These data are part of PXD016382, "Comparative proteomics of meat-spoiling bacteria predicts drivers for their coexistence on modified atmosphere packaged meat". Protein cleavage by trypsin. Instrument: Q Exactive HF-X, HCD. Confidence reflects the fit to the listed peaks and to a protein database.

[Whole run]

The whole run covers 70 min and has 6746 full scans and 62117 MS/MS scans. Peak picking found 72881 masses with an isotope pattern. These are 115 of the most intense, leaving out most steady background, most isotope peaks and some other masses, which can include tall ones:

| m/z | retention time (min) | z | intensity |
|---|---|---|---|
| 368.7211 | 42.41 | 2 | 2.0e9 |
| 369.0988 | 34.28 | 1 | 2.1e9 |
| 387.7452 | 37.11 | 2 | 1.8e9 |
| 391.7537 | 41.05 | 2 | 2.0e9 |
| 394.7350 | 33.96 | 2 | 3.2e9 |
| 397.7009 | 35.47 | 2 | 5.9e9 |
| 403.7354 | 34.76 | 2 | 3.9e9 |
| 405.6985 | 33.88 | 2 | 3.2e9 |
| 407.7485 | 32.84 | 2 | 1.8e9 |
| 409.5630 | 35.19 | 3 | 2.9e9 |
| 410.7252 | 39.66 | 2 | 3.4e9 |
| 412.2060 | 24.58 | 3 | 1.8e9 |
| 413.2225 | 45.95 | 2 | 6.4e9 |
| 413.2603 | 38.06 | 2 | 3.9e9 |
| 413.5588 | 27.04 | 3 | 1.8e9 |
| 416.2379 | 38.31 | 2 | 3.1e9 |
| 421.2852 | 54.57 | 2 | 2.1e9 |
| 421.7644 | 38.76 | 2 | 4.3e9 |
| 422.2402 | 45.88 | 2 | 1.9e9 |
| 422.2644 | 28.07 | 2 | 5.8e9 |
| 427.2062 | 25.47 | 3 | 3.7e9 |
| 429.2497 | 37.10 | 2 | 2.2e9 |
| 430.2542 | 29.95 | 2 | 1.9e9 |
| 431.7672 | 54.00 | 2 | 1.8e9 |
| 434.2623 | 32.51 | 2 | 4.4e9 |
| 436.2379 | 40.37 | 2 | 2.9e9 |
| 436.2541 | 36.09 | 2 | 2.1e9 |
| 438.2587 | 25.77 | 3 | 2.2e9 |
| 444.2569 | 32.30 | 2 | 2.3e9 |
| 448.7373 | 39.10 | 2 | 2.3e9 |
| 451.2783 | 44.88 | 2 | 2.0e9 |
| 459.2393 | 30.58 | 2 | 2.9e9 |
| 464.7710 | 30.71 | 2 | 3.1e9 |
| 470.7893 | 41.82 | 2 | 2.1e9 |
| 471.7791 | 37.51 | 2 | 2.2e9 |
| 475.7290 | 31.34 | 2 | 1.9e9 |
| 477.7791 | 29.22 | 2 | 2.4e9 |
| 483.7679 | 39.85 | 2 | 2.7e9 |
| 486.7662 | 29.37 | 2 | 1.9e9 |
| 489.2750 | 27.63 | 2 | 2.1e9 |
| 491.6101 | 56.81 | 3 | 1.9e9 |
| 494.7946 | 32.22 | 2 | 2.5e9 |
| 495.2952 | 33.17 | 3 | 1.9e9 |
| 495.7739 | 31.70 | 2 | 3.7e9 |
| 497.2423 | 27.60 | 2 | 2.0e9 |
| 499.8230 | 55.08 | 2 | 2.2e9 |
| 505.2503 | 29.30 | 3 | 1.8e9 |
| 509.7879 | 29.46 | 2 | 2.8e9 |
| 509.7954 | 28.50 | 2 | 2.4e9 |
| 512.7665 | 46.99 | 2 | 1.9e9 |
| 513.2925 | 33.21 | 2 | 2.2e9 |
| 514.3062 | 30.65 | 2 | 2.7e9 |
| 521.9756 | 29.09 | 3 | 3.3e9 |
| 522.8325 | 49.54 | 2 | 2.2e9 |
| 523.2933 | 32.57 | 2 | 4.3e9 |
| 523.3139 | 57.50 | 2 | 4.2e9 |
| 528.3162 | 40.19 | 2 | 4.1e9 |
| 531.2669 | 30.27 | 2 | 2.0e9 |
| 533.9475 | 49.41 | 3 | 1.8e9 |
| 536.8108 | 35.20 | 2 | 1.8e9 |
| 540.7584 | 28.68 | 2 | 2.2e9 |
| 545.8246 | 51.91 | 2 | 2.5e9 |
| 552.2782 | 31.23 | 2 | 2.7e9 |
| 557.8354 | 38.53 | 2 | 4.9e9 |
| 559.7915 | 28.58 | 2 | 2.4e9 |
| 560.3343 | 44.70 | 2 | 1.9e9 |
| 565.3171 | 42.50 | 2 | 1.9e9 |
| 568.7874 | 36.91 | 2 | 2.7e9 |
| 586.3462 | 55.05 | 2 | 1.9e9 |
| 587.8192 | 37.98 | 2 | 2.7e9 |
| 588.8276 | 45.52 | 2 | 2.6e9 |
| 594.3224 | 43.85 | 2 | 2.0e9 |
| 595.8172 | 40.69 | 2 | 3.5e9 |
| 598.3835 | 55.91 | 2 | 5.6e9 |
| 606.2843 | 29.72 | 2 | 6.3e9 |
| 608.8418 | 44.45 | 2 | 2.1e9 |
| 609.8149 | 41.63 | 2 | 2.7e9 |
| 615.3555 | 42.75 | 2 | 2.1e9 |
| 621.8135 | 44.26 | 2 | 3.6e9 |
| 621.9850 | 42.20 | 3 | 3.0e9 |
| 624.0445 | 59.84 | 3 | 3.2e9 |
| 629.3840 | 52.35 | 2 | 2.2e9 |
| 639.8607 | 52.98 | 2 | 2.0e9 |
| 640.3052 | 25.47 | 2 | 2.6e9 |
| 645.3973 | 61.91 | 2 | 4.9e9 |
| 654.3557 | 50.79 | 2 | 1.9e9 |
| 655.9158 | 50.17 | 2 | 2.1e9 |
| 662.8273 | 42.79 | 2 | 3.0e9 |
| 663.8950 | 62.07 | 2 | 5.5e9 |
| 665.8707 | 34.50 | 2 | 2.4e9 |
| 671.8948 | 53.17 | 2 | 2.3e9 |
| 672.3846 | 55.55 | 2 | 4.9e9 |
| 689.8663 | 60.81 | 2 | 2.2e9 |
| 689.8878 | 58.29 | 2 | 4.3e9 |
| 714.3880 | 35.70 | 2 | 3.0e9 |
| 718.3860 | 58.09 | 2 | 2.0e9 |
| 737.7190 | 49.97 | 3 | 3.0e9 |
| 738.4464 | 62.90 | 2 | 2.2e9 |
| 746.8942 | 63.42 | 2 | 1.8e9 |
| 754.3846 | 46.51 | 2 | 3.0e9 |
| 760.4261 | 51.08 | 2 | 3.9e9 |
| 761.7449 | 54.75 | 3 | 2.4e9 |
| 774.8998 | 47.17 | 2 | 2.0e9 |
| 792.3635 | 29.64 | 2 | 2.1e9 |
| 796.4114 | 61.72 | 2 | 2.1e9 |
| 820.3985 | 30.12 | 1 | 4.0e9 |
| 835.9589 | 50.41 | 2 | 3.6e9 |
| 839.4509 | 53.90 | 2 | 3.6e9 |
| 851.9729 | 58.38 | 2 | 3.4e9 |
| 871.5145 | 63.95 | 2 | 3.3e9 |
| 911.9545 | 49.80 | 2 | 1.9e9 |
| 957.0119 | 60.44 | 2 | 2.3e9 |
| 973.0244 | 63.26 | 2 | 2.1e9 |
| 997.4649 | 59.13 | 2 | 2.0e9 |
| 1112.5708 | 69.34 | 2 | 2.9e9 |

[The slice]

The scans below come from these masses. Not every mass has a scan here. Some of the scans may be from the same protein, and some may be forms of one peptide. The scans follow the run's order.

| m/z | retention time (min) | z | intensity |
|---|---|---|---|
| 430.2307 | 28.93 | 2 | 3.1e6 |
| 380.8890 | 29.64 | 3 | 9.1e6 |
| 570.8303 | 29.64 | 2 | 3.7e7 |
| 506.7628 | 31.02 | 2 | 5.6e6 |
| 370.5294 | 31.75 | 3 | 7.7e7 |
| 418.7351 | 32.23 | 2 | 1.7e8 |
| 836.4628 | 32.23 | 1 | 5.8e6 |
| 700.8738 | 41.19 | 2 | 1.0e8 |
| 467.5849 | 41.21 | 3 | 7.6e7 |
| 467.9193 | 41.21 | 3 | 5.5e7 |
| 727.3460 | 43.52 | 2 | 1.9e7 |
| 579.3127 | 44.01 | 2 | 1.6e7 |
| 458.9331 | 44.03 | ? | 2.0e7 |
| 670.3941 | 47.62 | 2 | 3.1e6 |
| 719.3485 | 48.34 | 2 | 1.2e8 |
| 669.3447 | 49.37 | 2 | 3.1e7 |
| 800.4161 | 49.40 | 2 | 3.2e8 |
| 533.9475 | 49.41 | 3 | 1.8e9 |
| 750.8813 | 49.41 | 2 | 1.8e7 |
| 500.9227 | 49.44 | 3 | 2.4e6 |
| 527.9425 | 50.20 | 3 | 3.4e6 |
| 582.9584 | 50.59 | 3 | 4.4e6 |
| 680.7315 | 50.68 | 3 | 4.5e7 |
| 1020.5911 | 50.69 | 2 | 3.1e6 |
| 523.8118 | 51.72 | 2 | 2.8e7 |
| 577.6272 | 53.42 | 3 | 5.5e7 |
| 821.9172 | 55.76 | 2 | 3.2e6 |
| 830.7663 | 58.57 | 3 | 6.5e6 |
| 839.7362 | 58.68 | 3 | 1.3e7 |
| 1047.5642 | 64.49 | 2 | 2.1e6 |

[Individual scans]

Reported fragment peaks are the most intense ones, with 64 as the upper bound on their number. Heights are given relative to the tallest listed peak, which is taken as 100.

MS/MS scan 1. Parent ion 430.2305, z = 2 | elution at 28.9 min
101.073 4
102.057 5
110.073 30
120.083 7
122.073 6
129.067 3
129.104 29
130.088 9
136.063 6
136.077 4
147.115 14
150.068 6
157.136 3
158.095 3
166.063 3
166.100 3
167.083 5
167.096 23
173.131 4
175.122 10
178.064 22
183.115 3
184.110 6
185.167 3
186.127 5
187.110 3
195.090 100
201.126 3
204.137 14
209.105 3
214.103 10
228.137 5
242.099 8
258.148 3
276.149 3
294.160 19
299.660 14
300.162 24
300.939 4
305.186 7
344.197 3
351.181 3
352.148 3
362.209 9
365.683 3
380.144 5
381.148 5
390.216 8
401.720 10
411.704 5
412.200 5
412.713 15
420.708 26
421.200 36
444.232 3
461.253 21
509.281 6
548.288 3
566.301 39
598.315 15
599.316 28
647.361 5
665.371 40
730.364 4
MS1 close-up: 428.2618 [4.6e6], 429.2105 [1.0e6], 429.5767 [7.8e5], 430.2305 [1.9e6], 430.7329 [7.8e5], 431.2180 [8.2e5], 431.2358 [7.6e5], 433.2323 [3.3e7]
Peak labels:
  147.115 y1
  204.137 y2
  305.186 y3
  362.209 y4
  509.281 y5
  566.301 y6
  665.371 y7
  401.720 y8^2
  195.090 b2
  294.160 b3
  351.181 b4
  129.104 y1-H2O
  130.088 y1-NH3
  186.127 y2-H2O
  187.110 y2-NH3
  344.197 y4-H2O
  548.288 y6-H2O
  647.361 y7-H2O
  276.149 b3-H2O
  167.096 a2
  110.073 imm. H
  120.083 imm. F
Rank 1: GHVGFGTGK
Estimated probability: 99%
Source protein: Small ribosomal subunit protein uS5 (rpsE, A0A2R7ZUI9)

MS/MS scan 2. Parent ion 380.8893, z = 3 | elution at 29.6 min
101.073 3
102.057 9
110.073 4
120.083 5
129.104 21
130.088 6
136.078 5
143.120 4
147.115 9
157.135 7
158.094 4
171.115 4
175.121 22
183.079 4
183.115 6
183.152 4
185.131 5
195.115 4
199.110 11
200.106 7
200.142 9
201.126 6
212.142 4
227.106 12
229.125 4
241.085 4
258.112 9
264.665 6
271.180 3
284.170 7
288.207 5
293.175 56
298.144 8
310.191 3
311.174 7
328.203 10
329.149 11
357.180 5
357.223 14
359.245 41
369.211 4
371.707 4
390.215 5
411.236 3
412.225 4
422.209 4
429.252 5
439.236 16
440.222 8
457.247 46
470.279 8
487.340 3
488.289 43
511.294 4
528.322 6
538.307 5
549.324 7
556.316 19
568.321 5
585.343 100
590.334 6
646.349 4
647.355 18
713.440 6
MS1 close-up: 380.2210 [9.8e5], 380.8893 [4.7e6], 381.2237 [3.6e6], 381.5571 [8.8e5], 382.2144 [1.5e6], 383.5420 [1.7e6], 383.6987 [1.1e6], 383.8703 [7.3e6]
Peak labels:
  175.121 y1
  288.207 y2
  359.245 y3
  488.289 y4
  585.343 y5
  293.175 y5^2
  200.142 b2
  328.203 b3
  457.247 b4
  229.125 b4^2
  556.316 b5
  158.094 y1-NH3
  271.180 y2-NH3
  470.279 y4-H2O
  568.321 y5-NH3
  284.170 y5-H2O^2
  183.115 b2-NH3
  310.191 b3-H2O
  311.174 b3-NH3
  439.236 b4-H2O
  440.222 b4-NH3
  538.307 b5-H2O
  429.252 a4
  528.322 a5
  157.135 int AI-CO
  185.131 int AI
  199.110 int PE-CO
  200.106 int AQ
  227.106 int PE
  258.112 int QE
  298.144 int PEA
  329.149 int AQE
  357.180 int QEV
  101.073 imm. Q
  102.057 imm. E
Rank 1: KAQEVPEAIR
Estimated probability: 99%
Source protein: Small ribosomal subunit protein uS5 (rpsE, A0A2R7ZUI9)

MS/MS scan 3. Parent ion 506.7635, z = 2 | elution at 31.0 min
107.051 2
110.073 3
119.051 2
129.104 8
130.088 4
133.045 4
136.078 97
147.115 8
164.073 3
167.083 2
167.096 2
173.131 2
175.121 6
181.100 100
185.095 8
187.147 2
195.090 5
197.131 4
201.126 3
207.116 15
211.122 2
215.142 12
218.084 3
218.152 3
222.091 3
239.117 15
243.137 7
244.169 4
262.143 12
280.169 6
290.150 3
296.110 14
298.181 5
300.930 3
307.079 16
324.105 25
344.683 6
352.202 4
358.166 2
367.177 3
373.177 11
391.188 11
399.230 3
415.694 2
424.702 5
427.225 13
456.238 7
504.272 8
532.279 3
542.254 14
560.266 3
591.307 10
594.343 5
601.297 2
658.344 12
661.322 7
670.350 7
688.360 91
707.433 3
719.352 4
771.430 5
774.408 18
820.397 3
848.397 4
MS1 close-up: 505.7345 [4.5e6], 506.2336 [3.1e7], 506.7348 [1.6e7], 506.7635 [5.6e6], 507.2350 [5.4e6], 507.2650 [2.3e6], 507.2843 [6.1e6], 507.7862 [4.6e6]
Peak labels:
  175.121 y1
  290.150 y2
  532.279 y4
  661.322 y5
  774.408 y6
  456.238 y7^2
  239.117 b2
  352.202 b3
  820.397 b7-H2O
  211.122 a2
  110.073 imm. H
Rank 1: THLELEDR
Estimated probability: 85%
Source protein: Small ribosomal subunit protein uS5 (rpsE, A0A2R7ZUI9)

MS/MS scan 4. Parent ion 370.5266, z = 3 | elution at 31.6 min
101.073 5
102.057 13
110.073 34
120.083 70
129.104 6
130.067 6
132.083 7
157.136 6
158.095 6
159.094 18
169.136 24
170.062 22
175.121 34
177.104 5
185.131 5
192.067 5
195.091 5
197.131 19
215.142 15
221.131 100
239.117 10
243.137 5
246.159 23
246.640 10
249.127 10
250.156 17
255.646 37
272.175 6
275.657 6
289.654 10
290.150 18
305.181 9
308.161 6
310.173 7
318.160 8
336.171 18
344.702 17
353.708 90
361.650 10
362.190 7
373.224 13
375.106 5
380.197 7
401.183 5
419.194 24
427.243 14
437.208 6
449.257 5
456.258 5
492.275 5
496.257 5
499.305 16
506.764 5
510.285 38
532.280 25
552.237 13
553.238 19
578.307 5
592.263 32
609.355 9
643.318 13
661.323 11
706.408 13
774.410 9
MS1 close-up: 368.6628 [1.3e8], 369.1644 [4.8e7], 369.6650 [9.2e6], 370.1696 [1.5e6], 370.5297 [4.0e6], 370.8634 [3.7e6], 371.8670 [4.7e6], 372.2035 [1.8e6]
Relative to scan 3, this peptide measures about 97.05 Da heavier. Shared peaks include scan 3's y1, y2, y4, y5 and y6. Moved by the same mass: that scan's b2 to 336.171 (b3 here), b3 to 449.257 (b4 here).
Peak labels:
  175.121 y1
  290.150 y2
  419.194 y3
  532.280 y4
  661.323 y5
  774.410 y6
  506.764 y8^2
  336.171 b3
  449.257 b4
  578.307 b5
  289.654 b5^2
  158.095 y1-NH3
  401.183 y3-H2O
  643.318 y5-H2O
  318.160 b3-H2O
  362.190 int HLE-H2O
  380.197 int HLE
  102.057 imm. E
  110.073 imm. H
Rank 1: PTHLELEDR
Estimated probability: 90%
Source protein: Small ribosomal subunit protein uS5 (rpsE, A0A2R7ZUI9)

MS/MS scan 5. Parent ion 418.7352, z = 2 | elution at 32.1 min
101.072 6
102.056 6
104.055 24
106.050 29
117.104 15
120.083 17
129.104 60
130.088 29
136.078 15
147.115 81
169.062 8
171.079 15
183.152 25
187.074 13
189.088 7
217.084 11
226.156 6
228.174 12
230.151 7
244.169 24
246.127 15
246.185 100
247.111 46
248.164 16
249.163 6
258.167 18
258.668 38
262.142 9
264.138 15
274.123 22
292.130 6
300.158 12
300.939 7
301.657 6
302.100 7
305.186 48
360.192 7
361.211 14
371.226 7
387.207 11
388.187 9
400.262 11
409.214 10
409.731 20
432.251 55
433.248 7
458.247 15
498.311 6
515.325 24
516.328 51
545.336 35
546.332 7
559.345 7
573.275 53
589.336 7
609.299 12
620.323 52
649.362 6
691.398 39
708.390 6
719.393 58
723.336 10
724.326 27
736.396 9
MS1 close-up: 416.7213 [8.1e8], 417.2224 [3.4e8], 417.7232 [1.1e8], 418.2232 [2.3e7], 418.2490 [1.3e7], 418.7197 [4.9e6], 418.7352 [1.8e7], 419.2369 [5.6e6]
Peak labels:
  147.115 y1
  246.185 y2
  361.211 y3
  432.251 y4
  545.336 y5
  292.130 b2
  129.104 y1-H2O
  130.088 y1-NH3
  228.174 y2-H2O
  274.123 b2-H2O
  387.207 b3-H2O
  388.187 b3-NH3
  458.247 b4-H2O
  573.275 b5-H2O
  101.072 a1
  264.138 a2
  409.731 precursor-H2O^2
  300.158 int IAD
  136.078 imm. Y
Rank 1: QYIADVK
Estimated probability: 99%
Source protein: Adenine phosphoribosyltransferase (apt, A0A2R8A0D0)

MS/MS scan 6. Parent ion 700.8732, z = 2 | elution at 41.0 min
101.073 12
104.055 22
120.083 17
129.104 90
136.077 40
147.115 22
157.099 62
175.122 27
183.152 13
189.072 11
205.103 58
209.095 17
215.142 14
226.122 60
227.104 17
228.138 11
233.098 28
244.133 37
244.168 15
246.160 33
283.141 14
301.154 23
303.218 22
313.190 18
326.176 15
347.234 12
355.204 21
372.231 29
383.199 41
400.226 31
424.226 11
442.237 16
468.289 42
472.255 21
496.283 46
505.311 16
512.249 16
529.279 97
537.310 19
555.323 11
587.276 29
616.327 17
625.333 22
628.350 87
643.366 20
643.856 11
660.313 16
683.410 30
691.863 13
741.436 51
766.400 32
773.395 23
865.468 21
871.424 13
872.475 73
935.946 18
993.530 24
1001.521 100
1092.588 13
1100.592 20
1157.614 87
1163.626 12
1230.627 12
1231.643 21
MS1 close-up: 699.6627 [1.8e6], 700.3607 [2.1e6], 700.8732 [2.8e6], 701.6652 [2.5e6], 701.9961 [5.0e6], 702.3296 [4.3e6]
Peak labels:
  175.122 y1
  246.160 y2
  472.255 y4
  529.279 y5
  628.350 y6
  741.436 y7
  872.475 y8
  1001.521 y9
  1100.592 y10
  1157.614 y11
  244.133 b2
  301.154 b3
  400.226 b4
  660.313 b6
  773.395 b7
  512.249 y5-NH3
  226.122 b2-H2O
  227.104 b2-NH3
  283.141 b3-H2O
  383.199 b4-NH3
  372.231 a4
  691.863 precursor-H2O^2
  129.104 int GV-CO
  157.099 int GV
  104.055 imm. M
Rank 1: DKGVEMIVGPEAR
Estimated probability: 99%
Source protein: Adenine phosphoribosyltransferase (apt, A0A2R8A0D0)
Probably mixed in: TMENDGYEAVQVGYQDKR [z=3] - b2 233.098, y2 303.218, y6 766.400, y7 865.468, y8 993.530, y9 1092.588, y10 1163.626

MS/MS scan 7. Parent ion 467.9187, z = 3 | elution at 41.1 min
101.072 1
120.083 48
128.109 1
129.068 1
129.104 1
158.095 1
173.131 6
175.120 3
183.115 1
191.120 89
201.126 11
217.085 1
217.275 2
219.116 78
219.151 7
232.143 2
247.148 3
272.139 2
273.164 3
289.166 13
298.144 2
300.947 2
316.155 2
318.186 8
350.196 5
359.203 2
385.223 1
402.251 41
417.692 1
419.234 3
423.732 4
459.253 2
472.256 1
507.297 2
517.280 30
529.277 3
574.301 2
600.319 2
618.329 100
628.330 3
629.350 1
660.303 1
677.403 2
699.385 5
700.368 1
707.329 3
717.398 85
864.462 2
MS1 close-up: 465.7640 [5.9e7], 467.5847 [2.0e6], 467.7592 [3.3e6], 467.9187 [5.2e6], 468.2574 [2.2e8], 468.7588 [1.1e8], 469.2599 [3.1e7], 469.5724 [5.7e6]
Peak labels:
  175.120 y1
  472.256 y4
  529.277 y5
  660.303 b6
  158.095 y1-NH3
Rank 1: DKGVEMIVGPEAR with an M+1 precursor
Estimated probability: 65%
Source protein: Adenine phosphoribosyltransferase (apt, A0A2R8A0D0), if the peptide is right

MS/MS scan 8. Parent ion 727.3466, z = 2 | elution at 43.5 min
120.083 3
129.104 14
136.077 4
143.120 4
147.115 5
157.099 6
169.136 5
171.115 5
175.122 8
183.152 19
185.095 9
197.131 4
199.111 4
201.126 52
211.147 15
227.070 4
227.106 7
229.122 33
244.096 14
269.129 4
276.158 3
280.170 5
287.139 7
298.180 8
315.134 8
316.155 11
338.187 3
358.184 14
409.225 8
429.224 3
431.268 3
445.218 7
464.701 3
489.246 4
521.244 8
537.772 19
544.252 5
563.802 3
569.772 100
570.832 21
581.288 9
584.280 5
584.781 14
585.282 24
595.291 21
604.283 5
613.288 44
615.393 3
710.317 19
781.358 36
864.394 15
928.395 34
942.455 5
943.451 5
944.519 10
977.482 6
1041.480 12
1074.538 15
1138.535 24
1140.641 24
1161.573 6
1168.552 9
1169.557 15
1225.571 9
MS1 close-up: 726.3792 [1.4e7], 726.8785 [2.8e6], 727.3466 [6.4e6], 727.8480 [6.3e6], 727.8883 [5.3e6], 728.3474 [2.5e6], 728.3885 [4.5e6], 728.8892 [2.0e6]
Peak labels:
  175.122 y1
  338.187 y2
  409.225 y3
  595.291 y5
  710.317 y6
  781.358 y7
  928.395 y8
  464.701 y8^2
  1041.480 y9
  521.244 y9^2
  1138.535 y10
  569.772 y10^2
  1225.571 y11
  613.288 y11^2
  229.122 b2
  316.155 b3
  864.394 y8-CH4SO
  977.482 y9-CH4SO
  489.246 y9-CH4SO^2
  1074.538 y10-CH4SO
  537.772 y10-CH4SO^2
  1161.573 y11-CH4SO
  581.288 y11-CH4SO^2
  604.283 y11-H2O^2
  201.126 a2
  157.099 int SP-CO
  183.152 int PL-CO
  185.095 int SP
  211.147 int PL
  244.096 int ADG
  280.170 int ISP-H2O
  298.180 int ISP
  358.184 int PLM[Oxidation]
  429.224 int PLM[Oxidation]A
  445.218 int SPLM[Oxidation]
  544.252 int PLM[Oxidation]AD
  136.077 imm. Y
Rank 1: DISPLM[Oxidation]ADGEAYR
Estimated probability: 99%
Source protein: Adenine phosphoribosyltransferase (apt, A0A2R8A0D0)

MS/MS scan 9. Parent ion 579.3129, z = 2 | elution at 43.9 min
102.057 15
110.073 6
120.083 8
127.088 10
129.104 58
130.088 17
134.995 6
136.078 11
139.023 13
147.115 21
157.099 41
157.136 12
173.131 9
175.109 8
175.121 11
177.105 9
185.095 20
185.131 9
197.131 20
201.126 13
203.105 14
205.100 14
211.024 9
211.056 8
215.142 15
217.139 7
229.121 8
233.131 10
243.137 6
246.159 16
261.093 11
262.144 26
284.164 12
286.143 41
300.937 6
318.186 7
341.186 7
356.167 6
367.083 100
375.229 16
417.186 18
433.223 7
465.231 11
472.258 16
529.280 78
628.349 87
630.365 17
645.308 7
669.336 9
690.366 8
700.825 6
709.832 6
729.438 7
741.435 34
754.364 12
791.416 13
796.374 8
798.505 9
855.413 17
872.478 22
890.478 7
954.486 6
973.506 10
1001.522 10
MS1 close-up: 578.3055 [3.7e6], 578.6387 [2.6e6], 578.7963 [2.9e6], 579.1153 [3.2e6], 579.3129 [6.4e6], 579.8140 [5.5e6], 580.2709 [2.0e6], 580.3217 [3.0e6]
Compared with scan 6, this peptide measures about 243.12 Da lighter. The peaks in common include scan 6's y1, y2, y4, y5, y6, y7, y8 and y9. Shifted by that mass: scan 6's b6 to 417.186 (b4 here).
Peak labels:
  175.121 y1
  246.159 y2
  472.258 y4
  529.280 y5
  628.349 y6
  741.435 y7
  872.478 y8
  1001.522 y9
  157.099 b2
  286.143 b3
  417.186 b4
  129.104 a2
  201.126 int VE-CO
  229.121 int VE
  261.093 int EM
  102.057 imm. E
Rank 1: GVEMIVGPEAR
Estimated probability: 99%
Source protein: Adenine phosphoribosyltransferase (apt, A0A2R8A0D0)

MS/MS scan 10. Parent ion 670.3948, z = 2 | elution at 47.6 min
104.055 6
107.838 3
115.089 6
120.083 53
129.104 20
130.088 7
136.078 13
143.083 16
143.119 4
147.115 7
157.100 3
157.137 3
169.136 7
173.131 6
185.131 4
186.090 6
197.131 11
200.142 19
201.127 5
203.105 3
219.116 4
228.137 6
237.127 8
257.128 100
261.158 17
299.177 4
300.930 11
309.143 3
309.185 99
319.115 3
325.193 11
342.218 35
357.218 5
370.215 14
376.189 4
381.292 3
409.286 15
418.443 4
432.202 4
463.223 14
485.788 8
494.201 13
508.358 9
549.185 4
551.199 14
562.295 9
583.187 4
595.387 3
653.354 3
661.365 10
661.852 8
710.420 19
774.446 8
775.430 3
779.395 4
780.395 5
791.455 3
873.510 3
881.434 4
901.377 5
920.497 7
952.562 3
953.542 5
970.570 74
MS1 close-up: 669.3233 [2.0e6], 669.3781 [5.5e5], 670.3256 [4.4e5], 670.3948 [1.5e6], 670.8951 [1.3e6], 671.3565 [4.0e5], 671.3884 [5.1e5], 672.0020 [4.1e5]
Peak labels:
  147.115 y1
  261.158 y2
  376.189 y3
  463.223 y4
  562.295 y5
  661.365 y6
  774.446 y7
  873.510 y8
  970.570 y9
  485.788 y9^2
  143.083 b2
  257.128 b3
  370.215 b4
  129.104 y1-H2O
  130.088 y1-NH3
  952.562 y9-H2O
  953.542 y9-NH3
  115.089 a2
  342.218 a4
  299.177 int ANI
  325.193 int NIP
  409.286 int PVIV
  508.358 int PVIVV
  595.387 int PVIVVS
Rank 1: AANIPVIVVSN[Deamidated]NK
Estimated probability: 95%
Source protein: YqeG family HAD IIIA-type phosphatase (MX635_06545, A0AAW8R8E4)

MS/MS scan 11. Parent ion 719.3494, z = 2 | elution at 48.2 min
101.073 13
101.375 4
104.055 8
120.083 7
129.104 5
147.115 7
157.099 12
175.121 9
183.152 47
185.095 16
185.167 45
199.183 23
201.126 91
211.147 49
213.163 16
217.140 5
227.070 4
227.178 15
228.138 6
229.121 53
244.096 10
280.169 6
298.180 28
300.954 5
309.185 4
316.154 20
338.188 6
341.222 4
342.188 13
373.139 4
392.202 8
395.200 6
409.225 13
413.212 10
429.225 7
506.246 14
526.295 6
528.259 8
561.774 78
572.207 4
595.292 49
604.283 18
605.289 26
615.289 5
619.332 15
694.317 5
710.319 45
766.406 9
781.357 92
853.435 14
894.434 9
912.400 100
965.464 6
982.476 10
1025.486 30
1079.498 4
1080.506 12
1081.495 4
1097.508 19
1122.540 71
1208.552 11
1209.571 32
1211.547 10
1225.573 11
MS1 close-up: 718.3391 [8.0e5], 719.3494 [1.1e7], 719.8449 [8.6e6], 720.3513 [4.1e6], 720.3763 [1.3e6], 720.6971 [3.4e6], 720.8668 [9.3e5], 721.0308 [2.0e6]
Relative to scan 8, this peptide measures about 15.99 Da lighter. The peaks in common include scan 8's b2, b3, y1, y2, y3, y5, y6 and y7. Shifted by that mass, divided by the ion's charge: that scan's y8 to 912.400, y9 to 1025.486, y10 to 1122.540, y10^2 to 561.774, y11 to 1209.571.
Peak labels:
  175.121 y1
  338.188 y2
  409.225 y3
  595.292 y5
  710.319 y6
  781.357 y7
  912.400 y8
  1025.486 y9
  1122.540 y10
  561.774 y10^2
  1209.571 y11
  605.289 y11^2
  229.121 b2
  316.154 b3
  413.212 b4
  526.295 b5
  392.202 y3-NH3
  395.200 b4-H2O
  201.126 a2
  157.099 int SP-CO
  183.152 int PL-CO
  185.095 int SP
  211.147 int PL
  244.096 int ADG
  280.169 int ISP-H2O
  298.180 int ISP
  342.188 int PLM
  373.139 int ADGE
  429.225 int SPLM
  528.259 int PLMAD
  104.055 imm. M
Rank 1: DISPLMADGEAYR
Estimated probability: 99%
Source protein: Adenine phosphoribosyltransferase (apt, A0A2R8A0D0)
Probably mixed in: LVQDESFLNNMK [z=2] - y1 147.115, b2 213.163, b3 341.222, y4 506.246, y5 619.332, y6 766.406, y7 853.435, y8 982.476, y9 1097.508, y10 1225.573

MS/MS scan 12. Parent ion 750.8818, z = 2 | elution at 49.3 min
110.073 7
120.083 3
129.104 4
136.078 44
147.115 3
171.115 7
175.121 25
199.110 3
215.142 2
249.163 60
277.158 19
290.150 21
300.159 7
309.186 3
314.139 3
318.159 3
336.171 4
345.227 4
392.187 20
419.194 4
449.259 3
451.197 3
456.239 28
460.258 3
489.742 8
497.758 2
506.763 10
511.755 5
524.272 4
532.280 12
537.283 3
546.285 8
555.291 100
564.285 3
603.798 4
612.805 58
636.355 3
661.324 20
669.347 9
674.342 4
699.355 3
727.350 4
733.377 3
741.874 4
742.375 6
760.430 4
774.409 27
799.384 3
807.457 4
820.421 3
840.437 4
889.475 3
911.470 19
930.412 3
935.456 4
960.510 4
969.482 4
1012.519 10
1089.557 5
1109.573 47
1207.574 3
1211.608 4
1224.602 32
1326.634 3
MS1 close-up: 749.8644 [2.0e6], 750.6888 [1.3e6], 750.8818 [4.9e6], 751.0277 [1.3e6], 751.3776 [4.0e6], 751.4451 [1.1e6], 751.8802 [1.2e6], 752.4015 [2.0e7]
Against scan 4, this peptide measures about 391.19 Da heavier. Shared peaks include that scan's y1, y2, y3, y4, y5, y6 and y8^2. Shifted by that mass: that scan's b3 to 727.350 (b6 here), b4 to 840.437 (b7 here), b5 to 969.482 (b8 here).
Peak labels:
  175.121 y1
  290.150 y2
  419.194 y3
  532.280 y4
  661.324 y5
  774.409 y6
  911.470 y7
  456.239 y7^2
  1012.519 y8
  506.763 y8^2
  1109.573 y9
  555.291 y9^2
  1224.602 y10
  612.805 y10^2
  669.347 y11^2
  277.158 b2
  392.187 b3
  727.350 b6
  840.437 b7
  969.482 b8
  1211.608 b10
  1326.634 b11
  497.758 y8-H2O^2
  546.285 y9-H2O^2
  1207.574 y10-NH3
  603.798 y10-H2O^2
  249.163 a2
  699.355 a6
  741.874 precursor-H2O^2
  171.115 int PT-CO
  199.110 int PT
  314.139 int DPT
  318.159 int PTH-H2O
  336.171 int PTH
  449.259 int PTHL
  451.197 int DPTH
  110.073 imm. H
  136.078 imm. Y
  742.375 precursor-H2O^2+i
Rank 1: YIDPTHLELEDR
Estimated probability: 99%
Source protein: Small ribosomal subunit protein uS5 (rpsE, A0A2R7ZUI9)

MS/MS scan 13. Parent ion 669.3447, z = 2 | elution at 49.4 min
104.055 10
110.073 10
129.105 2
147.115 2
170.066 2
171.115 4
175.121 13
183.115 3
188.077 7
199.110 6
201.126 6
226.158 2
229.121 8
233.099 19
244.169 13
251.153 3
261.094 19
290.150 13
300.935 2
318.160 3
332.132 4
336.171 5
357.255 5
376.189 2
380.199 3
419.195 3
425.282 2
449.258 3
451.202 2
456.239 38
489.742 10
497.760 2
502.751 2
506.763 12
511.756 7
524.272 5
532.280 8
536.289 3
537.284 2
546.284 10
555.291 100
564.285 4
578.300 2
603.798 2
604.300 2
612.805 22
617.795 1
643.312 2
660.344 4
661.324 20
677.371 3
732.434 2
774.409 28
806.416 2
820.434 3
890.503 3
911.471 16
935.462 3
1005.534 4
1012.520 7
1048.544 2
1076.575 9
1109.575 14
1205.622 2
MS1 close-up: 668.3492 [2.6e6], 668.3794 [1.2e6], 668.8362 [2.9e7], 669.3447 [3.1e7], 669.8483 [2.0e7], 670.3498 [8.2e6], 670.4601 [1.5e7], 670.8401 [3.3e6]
Against scan 12, this peptide measures about 163.07 Da lighter. The peaks in common include that scan's y6, y7, y7^2, y8, y8^2, y9, y9^2 and y10^2. Moved by the same mass: that scan's b6 to 564.285 (b5 here), b7 to 677.371 (b6 here), b8 to 806.416 (b7 here), b10 to 1048.544 (b9 here).
Peak labels:
  175.121 y1
  290.150 y2
  419.195 y3
  532.280 y4
  661.324 y5
  774.409 y6
  911.471 y7
  456.239 y7^2
  1012.520 y8
  506.763 y8^2
  1109.575 y9
  555.291 y9^2
  612.805 y10^2
  229.121 b2
  564.285 b5
  677.371 b6
  806.416 b7
  1048.544 b9
  643.312 y5-H2O
  497.760 y8-H2O^2
  546.284 y9-H2O^2
  603.798 y10-H2O^2
  201.126 a2
  536.289 a5
  660.344 precursor-H2O^2
  171.115 int PT-CO
  199.110 int PT
  251.153 int HL
  318.160 int PTH-H2O
  336.171 int PTH
  380.199 int HLE
  449.258 int PTHL
  451.202 int DPTH
  578.300 int PTHLE
  110.073 imm. H
  604.300 y10-H2O^2+i
Rank 1: IDPTHLELEDR
Estimated probability: 99%
Source protein: Small ribosomal subunit protein uS5 (rpsE, A0A2R7ZUI9)

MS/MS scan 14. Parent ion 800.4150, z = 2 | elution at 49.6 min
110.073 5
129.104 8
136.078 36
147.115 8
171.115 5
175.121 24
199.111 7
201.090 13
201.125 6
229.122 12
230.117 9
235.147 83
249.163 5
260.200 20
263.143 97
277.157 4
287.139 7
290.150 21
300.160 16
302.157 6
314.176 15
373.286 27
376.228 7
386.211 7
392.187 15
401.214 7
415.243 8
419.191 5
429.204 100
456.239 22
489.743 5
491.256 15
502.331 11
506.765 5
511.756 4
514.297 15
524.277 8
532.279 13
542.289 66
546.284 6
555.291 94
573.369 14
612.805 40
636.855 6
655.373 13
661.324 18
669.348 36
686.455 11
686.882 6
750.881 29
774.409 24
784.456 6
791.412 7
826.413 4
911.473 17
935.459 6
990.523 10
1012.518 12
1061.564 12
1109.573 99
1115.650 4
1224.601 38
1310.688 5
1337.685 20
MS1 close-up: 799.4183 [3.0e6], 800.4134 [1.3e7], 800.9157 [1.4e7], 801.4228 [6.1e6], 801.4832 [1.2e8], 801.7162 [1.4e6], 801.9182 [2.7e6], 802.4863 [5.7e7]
Against scan 12, the neutral mass is about 99.07 Da heavier. The two peak together, so the shorter may have broken off the longer in the ion source. Shared peaks include that scan's y7^2, y8, y8^2, y9, y9^2, y10, y10^2 and y11^2. Moved by the same mass: scan 12's b2 to 376.228 (b3 here), b3 to 491.256 (b4 here), b6 to 826.413 (b7 here), b10 to 1310.688 (b11 here).
Peak labels:
  175.121 y1
  290.150 y2
  419.191 y3
  532.279 y4
  661.324 y5
  774.409 y6
  911.473 y7
  456.239 y7^2
  1012.518 y8
  506.765 y8^2
  1109.573 y9
  555.291 y9^2
  1224.601 y10
  612.805 y10^2
  1337.685 y11
  669.348 y11^2
  750.881 y12^2
  263.143 b2
  376.228 b3
  491.256 b4
  826.413 b7
  1310.688 b11
  546.284 y9-H2O^2
  235.147 a2
  791.412 precursor-H2O^2
  171.115 int PT-CO
  199.111 int PT
  201.125 int ID-CO
  229.122 int ID
  249.163 int YI-CO
  277.157 int YI
  392.187 int YID
  110.073 imm. H
  136.078 imm. Y
Rank 1: VYIDPTHLELEDR
Estimated probability: 99%
Source protein: Small ribosomal subunit protein uS5 (rpsE, A0A2R7ZUI9)

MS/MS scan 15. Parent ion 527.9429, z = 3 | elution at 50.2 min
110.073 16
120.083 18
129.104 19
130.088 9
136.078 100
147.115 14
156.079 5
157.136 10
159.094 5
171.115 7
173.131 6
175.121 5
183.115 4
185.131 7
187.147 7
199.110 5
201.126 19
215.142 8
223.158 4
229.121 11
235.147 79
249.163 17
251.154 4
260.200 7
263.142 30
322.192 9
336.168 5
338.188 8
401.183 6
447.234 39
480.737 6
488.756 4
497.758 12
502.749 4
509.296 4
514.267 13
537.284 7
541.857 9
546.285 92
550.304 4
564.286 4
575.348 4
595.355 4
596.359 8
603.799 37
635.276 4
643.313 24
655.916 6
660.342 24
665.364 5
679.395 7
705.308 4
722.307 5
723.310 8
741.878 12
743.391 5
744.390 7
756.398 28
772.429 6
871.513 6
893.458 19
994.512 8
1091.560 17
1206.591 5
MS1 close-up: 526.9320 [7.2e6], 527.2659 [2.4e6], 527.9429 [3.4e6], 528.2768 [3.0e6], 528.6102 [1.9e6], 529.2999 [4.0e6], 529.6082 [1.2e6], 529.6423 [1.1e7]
Compared with scan 14, this peptide measures about 18.01 Da lighter. Shared peaks include that scan's b2 and y1. Shifted by that mass: that scan's y3 to 401.183, y4 to 514.267, y5 to 643.313, y6 to 756.398, y7 to 893.458.
Peak labels:
  175.121 y1
  401.183 y3
  514.267 y4
  643.313 y5
  756.398 y6
  893.458 y7
  447.234 y7^2
  994.512 y8
  497.758 y8^2
  1091.560 y9
  546.285 y9^2
  1206.591 y10
  603.799 y10^2
  660.342 y11^2
  741.878 y12^2
  263.142 b2
  488.756 y8-H2O^2
  537.284 y9-H2O^2
  235.147 a2
  171.115 int PT-CO
  199.110 int PT
  201.126 int ID-CO
  223.158 int HL-CO
  229.121 int ID
  251.154 int HL
  336.168 int PTH
  110.073 imm. H
  136.078 imm. Y
Rank 1: VYIDPTHLELED[Dehydrated]R
Estimated probability: 60%
Next best: VYIDPTHLELE[Dehydrated]DR, probability 30%
These differ only in where the modification sits.
Source protein: Small ribosomal subunit protein uS5 (rpsE, A0A2R7ZUI9)

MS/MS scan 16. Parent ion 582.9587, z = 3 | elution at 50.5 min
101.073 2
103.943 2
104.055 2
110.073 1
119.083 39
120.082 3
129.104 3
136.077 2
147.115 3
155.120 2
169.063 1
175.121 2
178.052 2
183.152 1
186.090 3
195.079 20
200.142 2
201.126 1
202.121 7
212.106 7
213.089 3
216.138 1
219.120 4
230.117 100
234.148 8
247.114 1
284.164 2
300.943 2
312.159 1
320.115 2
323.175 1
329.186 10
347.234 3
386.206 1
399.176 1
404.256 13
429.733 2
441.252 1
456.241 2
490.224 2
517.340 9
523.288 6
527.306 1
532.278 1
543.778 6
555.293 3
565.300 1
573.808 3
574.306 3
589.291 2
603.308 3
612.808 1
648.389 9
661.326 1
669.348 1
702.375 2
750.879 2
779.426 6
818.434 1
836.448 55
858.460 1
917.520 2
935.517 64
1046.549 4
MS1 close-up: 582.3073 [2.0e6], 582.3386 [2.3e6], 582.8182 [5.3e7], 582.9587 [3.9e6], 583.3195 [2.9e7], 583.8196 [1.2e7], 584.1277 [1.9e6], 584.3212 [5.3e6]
Relative to scan 14, the neutral mass is about 147.04 Da heavier. Recurring here: that scan's y1, y4, y5, y7^2, y9^2, y10^2, y11^2 and y12^2.
Peak labels:
  175.121 y1
  532.278 y4
  661.326 y5
  456.241 y7^2
  555.293 y9^2
  612.808 y10^2
  669.348 y11^2
  750.879 y12^2
  247.114 b2
  543.778 b9^2
  219.120 a2
  104.055 imm. M
  110.073 imm. H
  136.077 imm. Y
Rank 1: M[Oxidation]VYIDPTHLELEDR
Estimated probability: 90%
Source protein: Small ribosomal subunit protein uS5 (rpsE, A0A2R7ZUI9)
Probably mixed in: TQVGMMLGLSK [z=2] - y1 147.115, b2 230.117, y2 234.148, b3 329.186, y3 347.234, y4 404.256, y5 517.340, y6 648.389, y7 779.426, y8 836.448, y9 935.517

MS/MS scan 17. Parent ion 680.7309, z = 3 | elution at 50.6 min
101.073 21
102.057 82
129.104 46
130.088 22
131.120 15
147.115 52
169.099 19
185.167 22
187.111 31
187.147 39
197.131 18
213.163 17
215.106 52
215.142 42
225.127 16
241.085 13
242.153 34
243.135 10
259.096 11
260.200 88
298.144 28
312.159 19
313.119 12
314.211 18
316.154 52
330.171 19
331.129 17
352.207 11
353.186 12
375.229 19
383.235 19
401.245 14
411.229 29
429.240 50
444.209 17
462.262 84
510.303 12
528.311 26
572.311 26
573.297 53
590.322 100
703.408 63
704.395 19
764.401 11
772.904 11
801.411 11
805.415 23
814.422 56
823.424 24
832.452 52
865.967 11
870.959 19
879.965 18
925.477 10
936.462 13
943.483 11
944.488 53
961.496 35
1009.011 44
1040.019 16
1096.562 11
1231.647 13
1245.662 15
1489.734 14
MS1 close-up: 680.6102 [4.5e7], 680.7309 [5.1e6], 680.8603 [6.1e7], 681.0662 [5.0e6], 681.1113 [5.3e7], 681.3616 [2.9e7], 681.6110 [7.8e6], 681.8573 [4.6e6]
Peak labels:
  147.115 y1
  1245.662 y11
  242.153 b2
  130.088 y1-NH3
  225.127 b2-NH3
Rank 1: IQNVLVKPIVTTDAWNTK
Estimated probability: 60%
Source protein: YqeG family HAD IIIA-type phosphatase (MX635_06545, A0AAW8R8E4), if the peptide is right

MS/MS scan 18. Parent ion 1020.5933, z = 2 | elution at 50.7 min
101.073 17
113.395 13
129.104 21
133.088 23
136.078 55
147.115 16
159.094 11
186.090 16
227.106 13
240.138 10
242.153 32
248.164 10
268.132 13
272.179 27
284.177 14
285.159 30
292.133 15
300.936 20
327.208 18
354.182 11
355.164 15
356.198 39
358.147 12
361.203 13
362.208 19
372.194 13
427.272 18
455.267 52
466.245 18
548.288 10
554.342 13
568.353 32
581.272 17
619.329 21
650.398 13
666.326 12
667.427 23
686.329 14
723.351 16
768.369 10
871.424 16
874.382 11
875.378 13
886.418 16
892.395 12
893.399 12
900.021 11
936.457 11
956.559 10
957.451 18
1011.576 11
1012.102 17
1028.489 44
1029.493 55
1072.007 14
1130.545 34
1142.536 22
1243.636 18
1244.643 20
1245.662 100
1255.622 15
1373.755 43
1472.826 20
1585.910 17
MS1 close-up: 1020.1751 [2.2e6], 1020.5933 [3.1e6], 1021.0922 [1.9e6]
Peak labels:
  147.115 y1
  248.164 y2
  362.208 y3
  548.288 y4
  619.329 y5
  936.457 y8
  1245.662 y11
  1373.755 y12
  1472.826 y13
  1585.910 y14
  900.021 y16^2
  242.153 b2
  356.198 b3
  455.267 b4
  568.353 b5
  667.427 b6
  129.104 y1-H2O
  650.398 b6-NH3
  427.272 a4
  1011.576 precursor-H2O^2
  327.208 int NVL
  101.073 imm. Q
  159.094 imm. W
Rank 1: IQNVLVKPIVTTDAWNTK
Estimated probability: 99%
Source protein: YqeG family HAD IIIA-type phosphatase (MX635_06545, A0AAW8R8E4)

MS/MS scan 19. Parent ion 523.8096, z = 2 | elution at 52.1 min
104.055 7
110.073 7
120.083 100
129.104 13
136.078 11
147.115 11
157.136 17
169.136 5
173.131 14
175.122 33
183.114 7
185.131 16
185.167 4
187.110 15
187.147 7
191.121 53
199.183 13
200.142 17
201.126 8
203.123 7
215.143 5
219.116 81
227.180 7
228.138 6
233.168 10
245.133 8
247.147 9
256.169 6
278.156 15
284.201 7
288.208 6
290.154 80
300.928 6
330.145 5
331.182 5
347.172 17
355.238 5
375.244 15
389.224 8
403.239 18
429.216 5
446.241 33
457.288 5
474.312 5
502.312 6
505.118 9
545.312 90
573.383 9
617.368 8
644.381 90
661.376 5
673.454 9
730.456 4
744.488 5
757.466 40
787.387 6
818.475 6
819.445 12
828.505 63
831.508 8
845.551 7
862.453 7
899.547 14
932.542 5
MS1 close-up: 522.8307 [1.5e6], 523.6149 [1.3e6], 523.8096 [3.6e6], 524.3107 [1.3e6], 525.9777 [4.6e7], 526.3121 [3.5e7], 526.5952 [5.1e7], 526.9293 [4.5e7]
Peak labels:
  175.122 y1
  347.172 y3
  446.241 y4
  545.312 y5
  644.381 y6
  828.505 y8
  899.547 y9
  219.116 b2
  290.154 b3
  403.239 b4
  502.312 b5
  757.466 b8
  330.145 y3-NH3
  429.216 y4-NH3
  191.121 a2
  375.244 a4
  474.312 a5
  157.136 int AL-CO
  185.131 int AL
  256.169 int AAL
  284.201 int ALV
  355.238 int AALV
  120.083 imm. F
Rank 1: FAALVVVGDR
Estimated probability: 99%
Source protein: Small ribosomal subunit protein uS5 (rpsE, A0A2R7ZUI9)

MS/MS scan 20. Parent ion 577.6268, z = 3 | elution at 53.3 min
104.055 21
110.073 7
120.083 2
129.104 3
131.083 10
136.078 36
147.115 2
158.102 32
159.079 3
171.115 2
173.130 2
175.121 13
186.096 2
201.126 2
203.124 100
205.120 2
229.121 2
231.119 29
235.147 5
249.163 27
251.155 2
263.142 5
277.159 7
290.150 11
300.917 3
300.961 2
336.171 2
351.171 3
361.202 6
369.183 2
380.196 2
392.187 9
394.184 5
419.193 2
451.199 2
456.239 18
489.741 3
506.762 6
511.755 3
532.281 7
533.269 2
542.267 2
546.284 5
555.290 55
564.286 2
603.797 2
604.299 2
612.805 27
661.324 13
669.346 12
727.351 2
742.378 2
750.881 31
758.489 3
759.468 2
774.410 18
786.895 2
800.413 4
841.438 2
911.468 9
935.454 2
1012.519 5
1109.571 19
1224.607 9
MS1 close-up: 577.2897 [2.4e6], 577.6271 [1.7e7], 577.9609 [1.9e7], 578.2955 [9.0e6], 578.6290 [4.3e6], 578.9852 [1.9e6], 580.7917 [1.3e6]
Compared with scan 16, this peptide measures about 16.00 Da lighter. Recurring here: scan 16's y1, y4, y5, y7^2, y9^2, y10^2, y11^2 and y12^2. Moved by the same mass: that scan's b2 to 231.119.
Peak labels:
  175.121 y1
  290.150 y2
  419.193 y3
  532.281 y4
  661.324 y5
  774.410 y6
  911.468 y7
  456.239 y7^2
  1012.519 y8
  506.762 y8^2
  1109.571 y9
  555.290 y9^2
  1224.607 y10
  612.805 y10^2
  669.346 y11^2
  750.881 y12^2
  800.413 y13^2
  231.119 b2
  394.184 b3
  546.284 y9-H2O^2
  603.797 y10-H2O^2
  203.124 a2
  201.126 int ID-CO
  229.121 int ID
  235.147 int VY-CO
  249.163 int YI-CO
  251.155 int HL
  263.142 int VY
  277.159 int YI
  336.171 int PTH
  380.196 int HLE
  392.187 int YID
  451.199 int DPTH
  104.055 imm. M
  110.073 imm. H
  136.078 imm. Y
  604.299 y10-H2O^2+i
Rank 1: MVYIDPTHLELEDR
Estimated probability: 99%
Source protein: Small ribosomal subunit protein uS5 (rpsE, A0A2R7ZUI9)

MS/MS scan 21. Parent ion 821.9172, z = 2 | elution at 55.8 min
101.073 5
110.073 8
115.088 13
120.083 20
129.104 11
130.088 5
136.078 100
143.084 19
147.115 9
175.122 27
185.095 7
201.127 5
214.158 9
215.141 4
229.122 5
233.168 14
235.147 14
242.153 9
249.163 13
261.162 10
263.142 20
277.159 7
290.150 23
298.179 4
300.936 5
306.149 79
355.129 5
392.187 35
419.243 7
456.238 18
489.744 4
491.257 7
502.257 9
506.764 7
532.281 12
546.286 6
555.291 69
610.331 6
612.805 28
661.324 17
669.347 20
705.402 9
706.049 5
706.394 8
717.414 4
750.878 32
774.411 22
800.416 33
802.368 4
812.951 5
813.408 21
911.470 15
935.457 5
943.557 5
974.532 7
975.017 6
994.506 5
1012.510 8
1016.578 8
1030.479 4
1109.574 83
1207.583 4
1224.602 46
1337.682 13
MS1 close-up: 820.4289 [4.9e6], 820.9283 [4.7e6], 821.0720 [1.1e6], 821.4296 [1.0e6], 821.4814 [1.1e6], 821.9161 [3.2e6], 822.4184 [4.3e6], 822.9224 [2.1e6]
Relative to scan 14, the neutral mass is about 43.00 Da heavier. Shared peaks include that scan's y8^2, y9, y9^2, y10, y10^2, y11, y11^2 and y12^2. Shifted by that mass: scan 14's b2 to 306.149.
Peak labels:
  175.122 y1
  290.150 y2
  532.281 y4
  661.324 y5
  774.411 y6
  911.470 y7
  456.238 y7^2
  1012.510 y8
  506.764 y8^2
  1109.574 y9
  555.291 y9^2
  1224.602 y10
  612.805 y10^2
  1337.682 y11
  669.347 y11^2
  750.878 y12^2
  143.084 b1
  306.149 b2
  994.506 y8-H2O
  546.286 y9-H2O^2
  1207.583 y10-NH3
  115.088 a1
  813.408 precursor-NH3^2
  201.127 int ID-CO
  229.122 int ID
  249.163 int YI-CO
  277.159 int YI
  392.187 int YID
  110.073 imm. H
  136.078 imm. Y
Rank 1: [Carbamyl]-VYIDPTHLELEDR
Estimated probability: 90%
Source protein: Small ribosomal subunit protein uS5 (rpsE, A0A2R7ZUI9)

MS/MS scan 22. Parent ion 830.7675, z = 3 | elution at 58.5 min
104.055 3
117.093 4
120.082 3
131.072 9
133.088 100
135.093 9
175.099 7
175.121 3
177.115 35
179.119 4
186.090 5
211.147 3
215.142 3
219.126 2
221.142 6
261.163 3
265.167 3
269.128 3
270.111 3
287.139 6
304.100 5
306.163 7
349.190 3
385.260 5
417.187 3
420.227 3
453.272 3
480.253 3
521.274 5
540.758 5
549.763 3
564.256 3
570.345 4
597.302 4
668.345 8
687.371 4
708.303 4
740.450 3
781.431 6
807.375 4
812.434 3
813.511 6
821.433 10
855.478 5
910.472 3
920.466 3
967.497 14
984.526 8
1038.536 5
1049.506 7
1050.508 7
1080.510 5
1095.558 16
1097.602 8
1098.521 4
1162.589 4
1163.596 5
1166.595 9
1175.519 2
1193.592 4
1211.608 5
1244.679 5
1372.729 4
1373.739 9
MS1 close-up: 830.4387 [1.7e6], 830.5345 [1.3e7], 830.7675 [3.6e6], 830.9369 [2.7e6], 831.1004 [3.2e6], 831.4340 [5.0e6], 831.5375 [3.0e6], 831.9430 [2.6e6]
Peak labels: no ion series assigned
Rank 1: unassigned

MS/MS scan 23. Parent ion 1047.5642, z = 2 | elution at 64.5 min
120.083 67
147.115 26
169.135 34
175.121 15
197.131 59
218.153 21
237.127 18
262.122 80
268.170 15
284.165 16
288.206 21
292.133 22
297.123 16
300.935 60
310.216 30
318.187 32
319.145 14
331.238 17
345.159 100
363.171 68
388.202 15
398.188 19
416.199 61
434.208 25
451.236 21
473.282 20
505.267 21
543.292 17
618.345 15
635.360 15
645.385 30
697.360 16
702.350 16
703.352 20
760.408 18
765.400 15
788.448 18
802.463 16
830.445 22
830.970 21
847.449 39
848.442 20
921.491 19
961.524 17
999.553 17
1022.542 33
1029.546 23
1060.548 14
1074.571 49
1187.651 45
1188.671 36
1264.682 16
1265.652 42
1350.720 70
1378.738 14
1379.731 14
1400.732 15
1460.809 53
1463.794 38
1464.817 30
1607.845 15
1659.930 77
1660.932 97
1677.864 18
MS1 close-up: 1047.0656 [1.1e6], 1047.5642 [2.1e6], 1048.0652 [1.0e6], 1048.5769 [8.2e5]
Peak labels:
  147.115 y1
  218.153 y2
  331.238 y3
  645.385 y5
  760.408 y6
  847.449 y7
  1074.571 y9
  1187.651 y10
  1350.720 y11
  1463.794 y12
  1659.930 y14
  262.122 b2
  363.171 b3
  434.208 b4
  345.159 b3-H2O
  416.199 b4-H2O
  169.135 int PV-CO
  197.131 int PV
  268.170 int APV
  310.216 int PVI
  473.282 int PVIY
  120.083 imm. F
  1660.932 y14+i
Rank 1: FNTAPVIYLNLSDWQLAK with an M+1 precursor
Estimated probability: 90%
Source protein: Putative hemin transport system permease protein HrtB (CKN69_12015, A0A7Z8CYB5)

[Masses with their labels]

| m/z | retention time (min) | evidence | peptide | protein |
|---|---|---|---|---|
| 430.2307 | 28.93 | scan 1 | GHVGFGTGK | rpsE |
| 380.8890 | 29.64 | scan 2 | KAQEVPEAIR | rpsE |
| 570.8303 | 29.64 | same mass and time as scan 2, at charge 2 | KAQEVPEAIR | rpsE |
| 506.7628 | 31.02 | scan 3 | THLELEDR | rpsE |
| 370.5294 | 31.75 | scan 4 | PTHLELEDR | rpsE |
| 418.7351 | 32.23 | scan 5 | QYIADVK | apt |
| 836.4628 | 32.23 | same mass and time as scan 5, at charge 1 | QYIADVK | apt |
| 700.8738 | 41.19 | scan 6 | DKGVEMIVGPEAR | apt |
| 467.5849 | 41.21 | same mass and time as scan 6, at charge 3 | DKGVEMIVGPEAR | apt |
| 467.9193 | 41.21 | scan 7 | DKGVEMIVGPEAR with an M+1 precursor (uncertain) | apt, if the peptide is right |
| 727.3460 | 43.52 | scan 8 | DISPLM[Oxidation]ADGEAYR | apt |
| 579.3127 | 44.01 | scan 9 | GVEMIVGPEAR | apt |
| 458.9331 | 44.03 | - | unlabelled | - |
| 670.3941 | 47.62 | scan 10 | AANIPVIVVSN[Deamidated]NK | YqeG family HAD IIIA-type phosphatase (A0AAW8R8E4) |
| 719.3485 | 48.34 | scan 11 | DISPLMADGEAYR | apt |
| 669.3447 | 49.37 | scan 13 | IDPTHLELEDR | rpsE |
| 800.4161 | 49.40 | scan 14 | VYIDPTHLELEDR | rpsE |
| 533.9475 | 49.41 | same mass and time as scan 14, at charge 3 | VYIDPTHLELEDR | rpsE |
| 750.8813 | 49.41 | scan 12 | YIDPTHLELEDR | rpsE |
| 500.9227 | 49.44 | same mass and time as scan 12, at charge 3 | YIDPTHLELEDR | rpsE |
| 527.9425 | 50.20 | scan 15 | VYIDPTHLELED[Dehydrated]R (site uncertain) | rpsE |
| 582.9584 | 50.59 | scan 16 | M[Oxidation]VYIDPTHLELEDR | rpsE |
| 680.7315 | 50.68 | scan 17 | IQNVLVKPIVTTDAWNTK (uncertain) | YqeG family HAD IIIA-type phosphatase (A0AAW8R8E4), if the peptide is right |
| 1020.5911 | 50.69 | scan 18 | IQNVLVKPIVTTDAWNTK | YqeG family HAD IIIA-type phosphatase (A0AAW8R8E4) |
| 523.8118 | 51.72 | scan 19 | FAALVVVGDR | rpsE |
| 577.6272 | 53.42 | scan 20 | MVYIDPTHLELEDR | rpsE |
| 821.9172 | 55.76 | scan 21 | [Carbamyl]-VYIDPTHLELEDR | rpsE |
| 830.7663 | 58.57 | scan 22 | unlabelled | - |
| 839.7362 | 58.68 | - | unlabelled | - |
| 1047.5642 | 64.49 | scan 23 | FNTAPVIYLNLSDWQLAK with an M+1 precursor | Putative hemin transport system permease protein HrtB (A0A7Z8CYB5) |

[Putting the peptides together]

- Scans 1, 2, 3, 4, 12, 13, 14, 15, 16, 19, 20 and 21: 9 peptides of Small ribosomal subunit protein uS5 (rpsE, A0A2R7ZUI9). These scans cover residues 1-14, 33-42 and 44-61 of its 166 residues.
- Scans 5, 6, 8, 9 and 11: 4 peptides of Adenine phosphoribosyltransferase (apt, A0A2R8A0D0). These scans cover residues 5-11, 22-34 and 46-58 of its 170 residues. Scan 7 may belong here too.
- Scans 10 and 18: 2 peptides of YqeG family HAD IIIA-type phosphatase (MX635_06545, A0AAW8R8E4). These scans cover residues 59-71 and 131-148 of its 177 residues. Scan 17 may belong here too.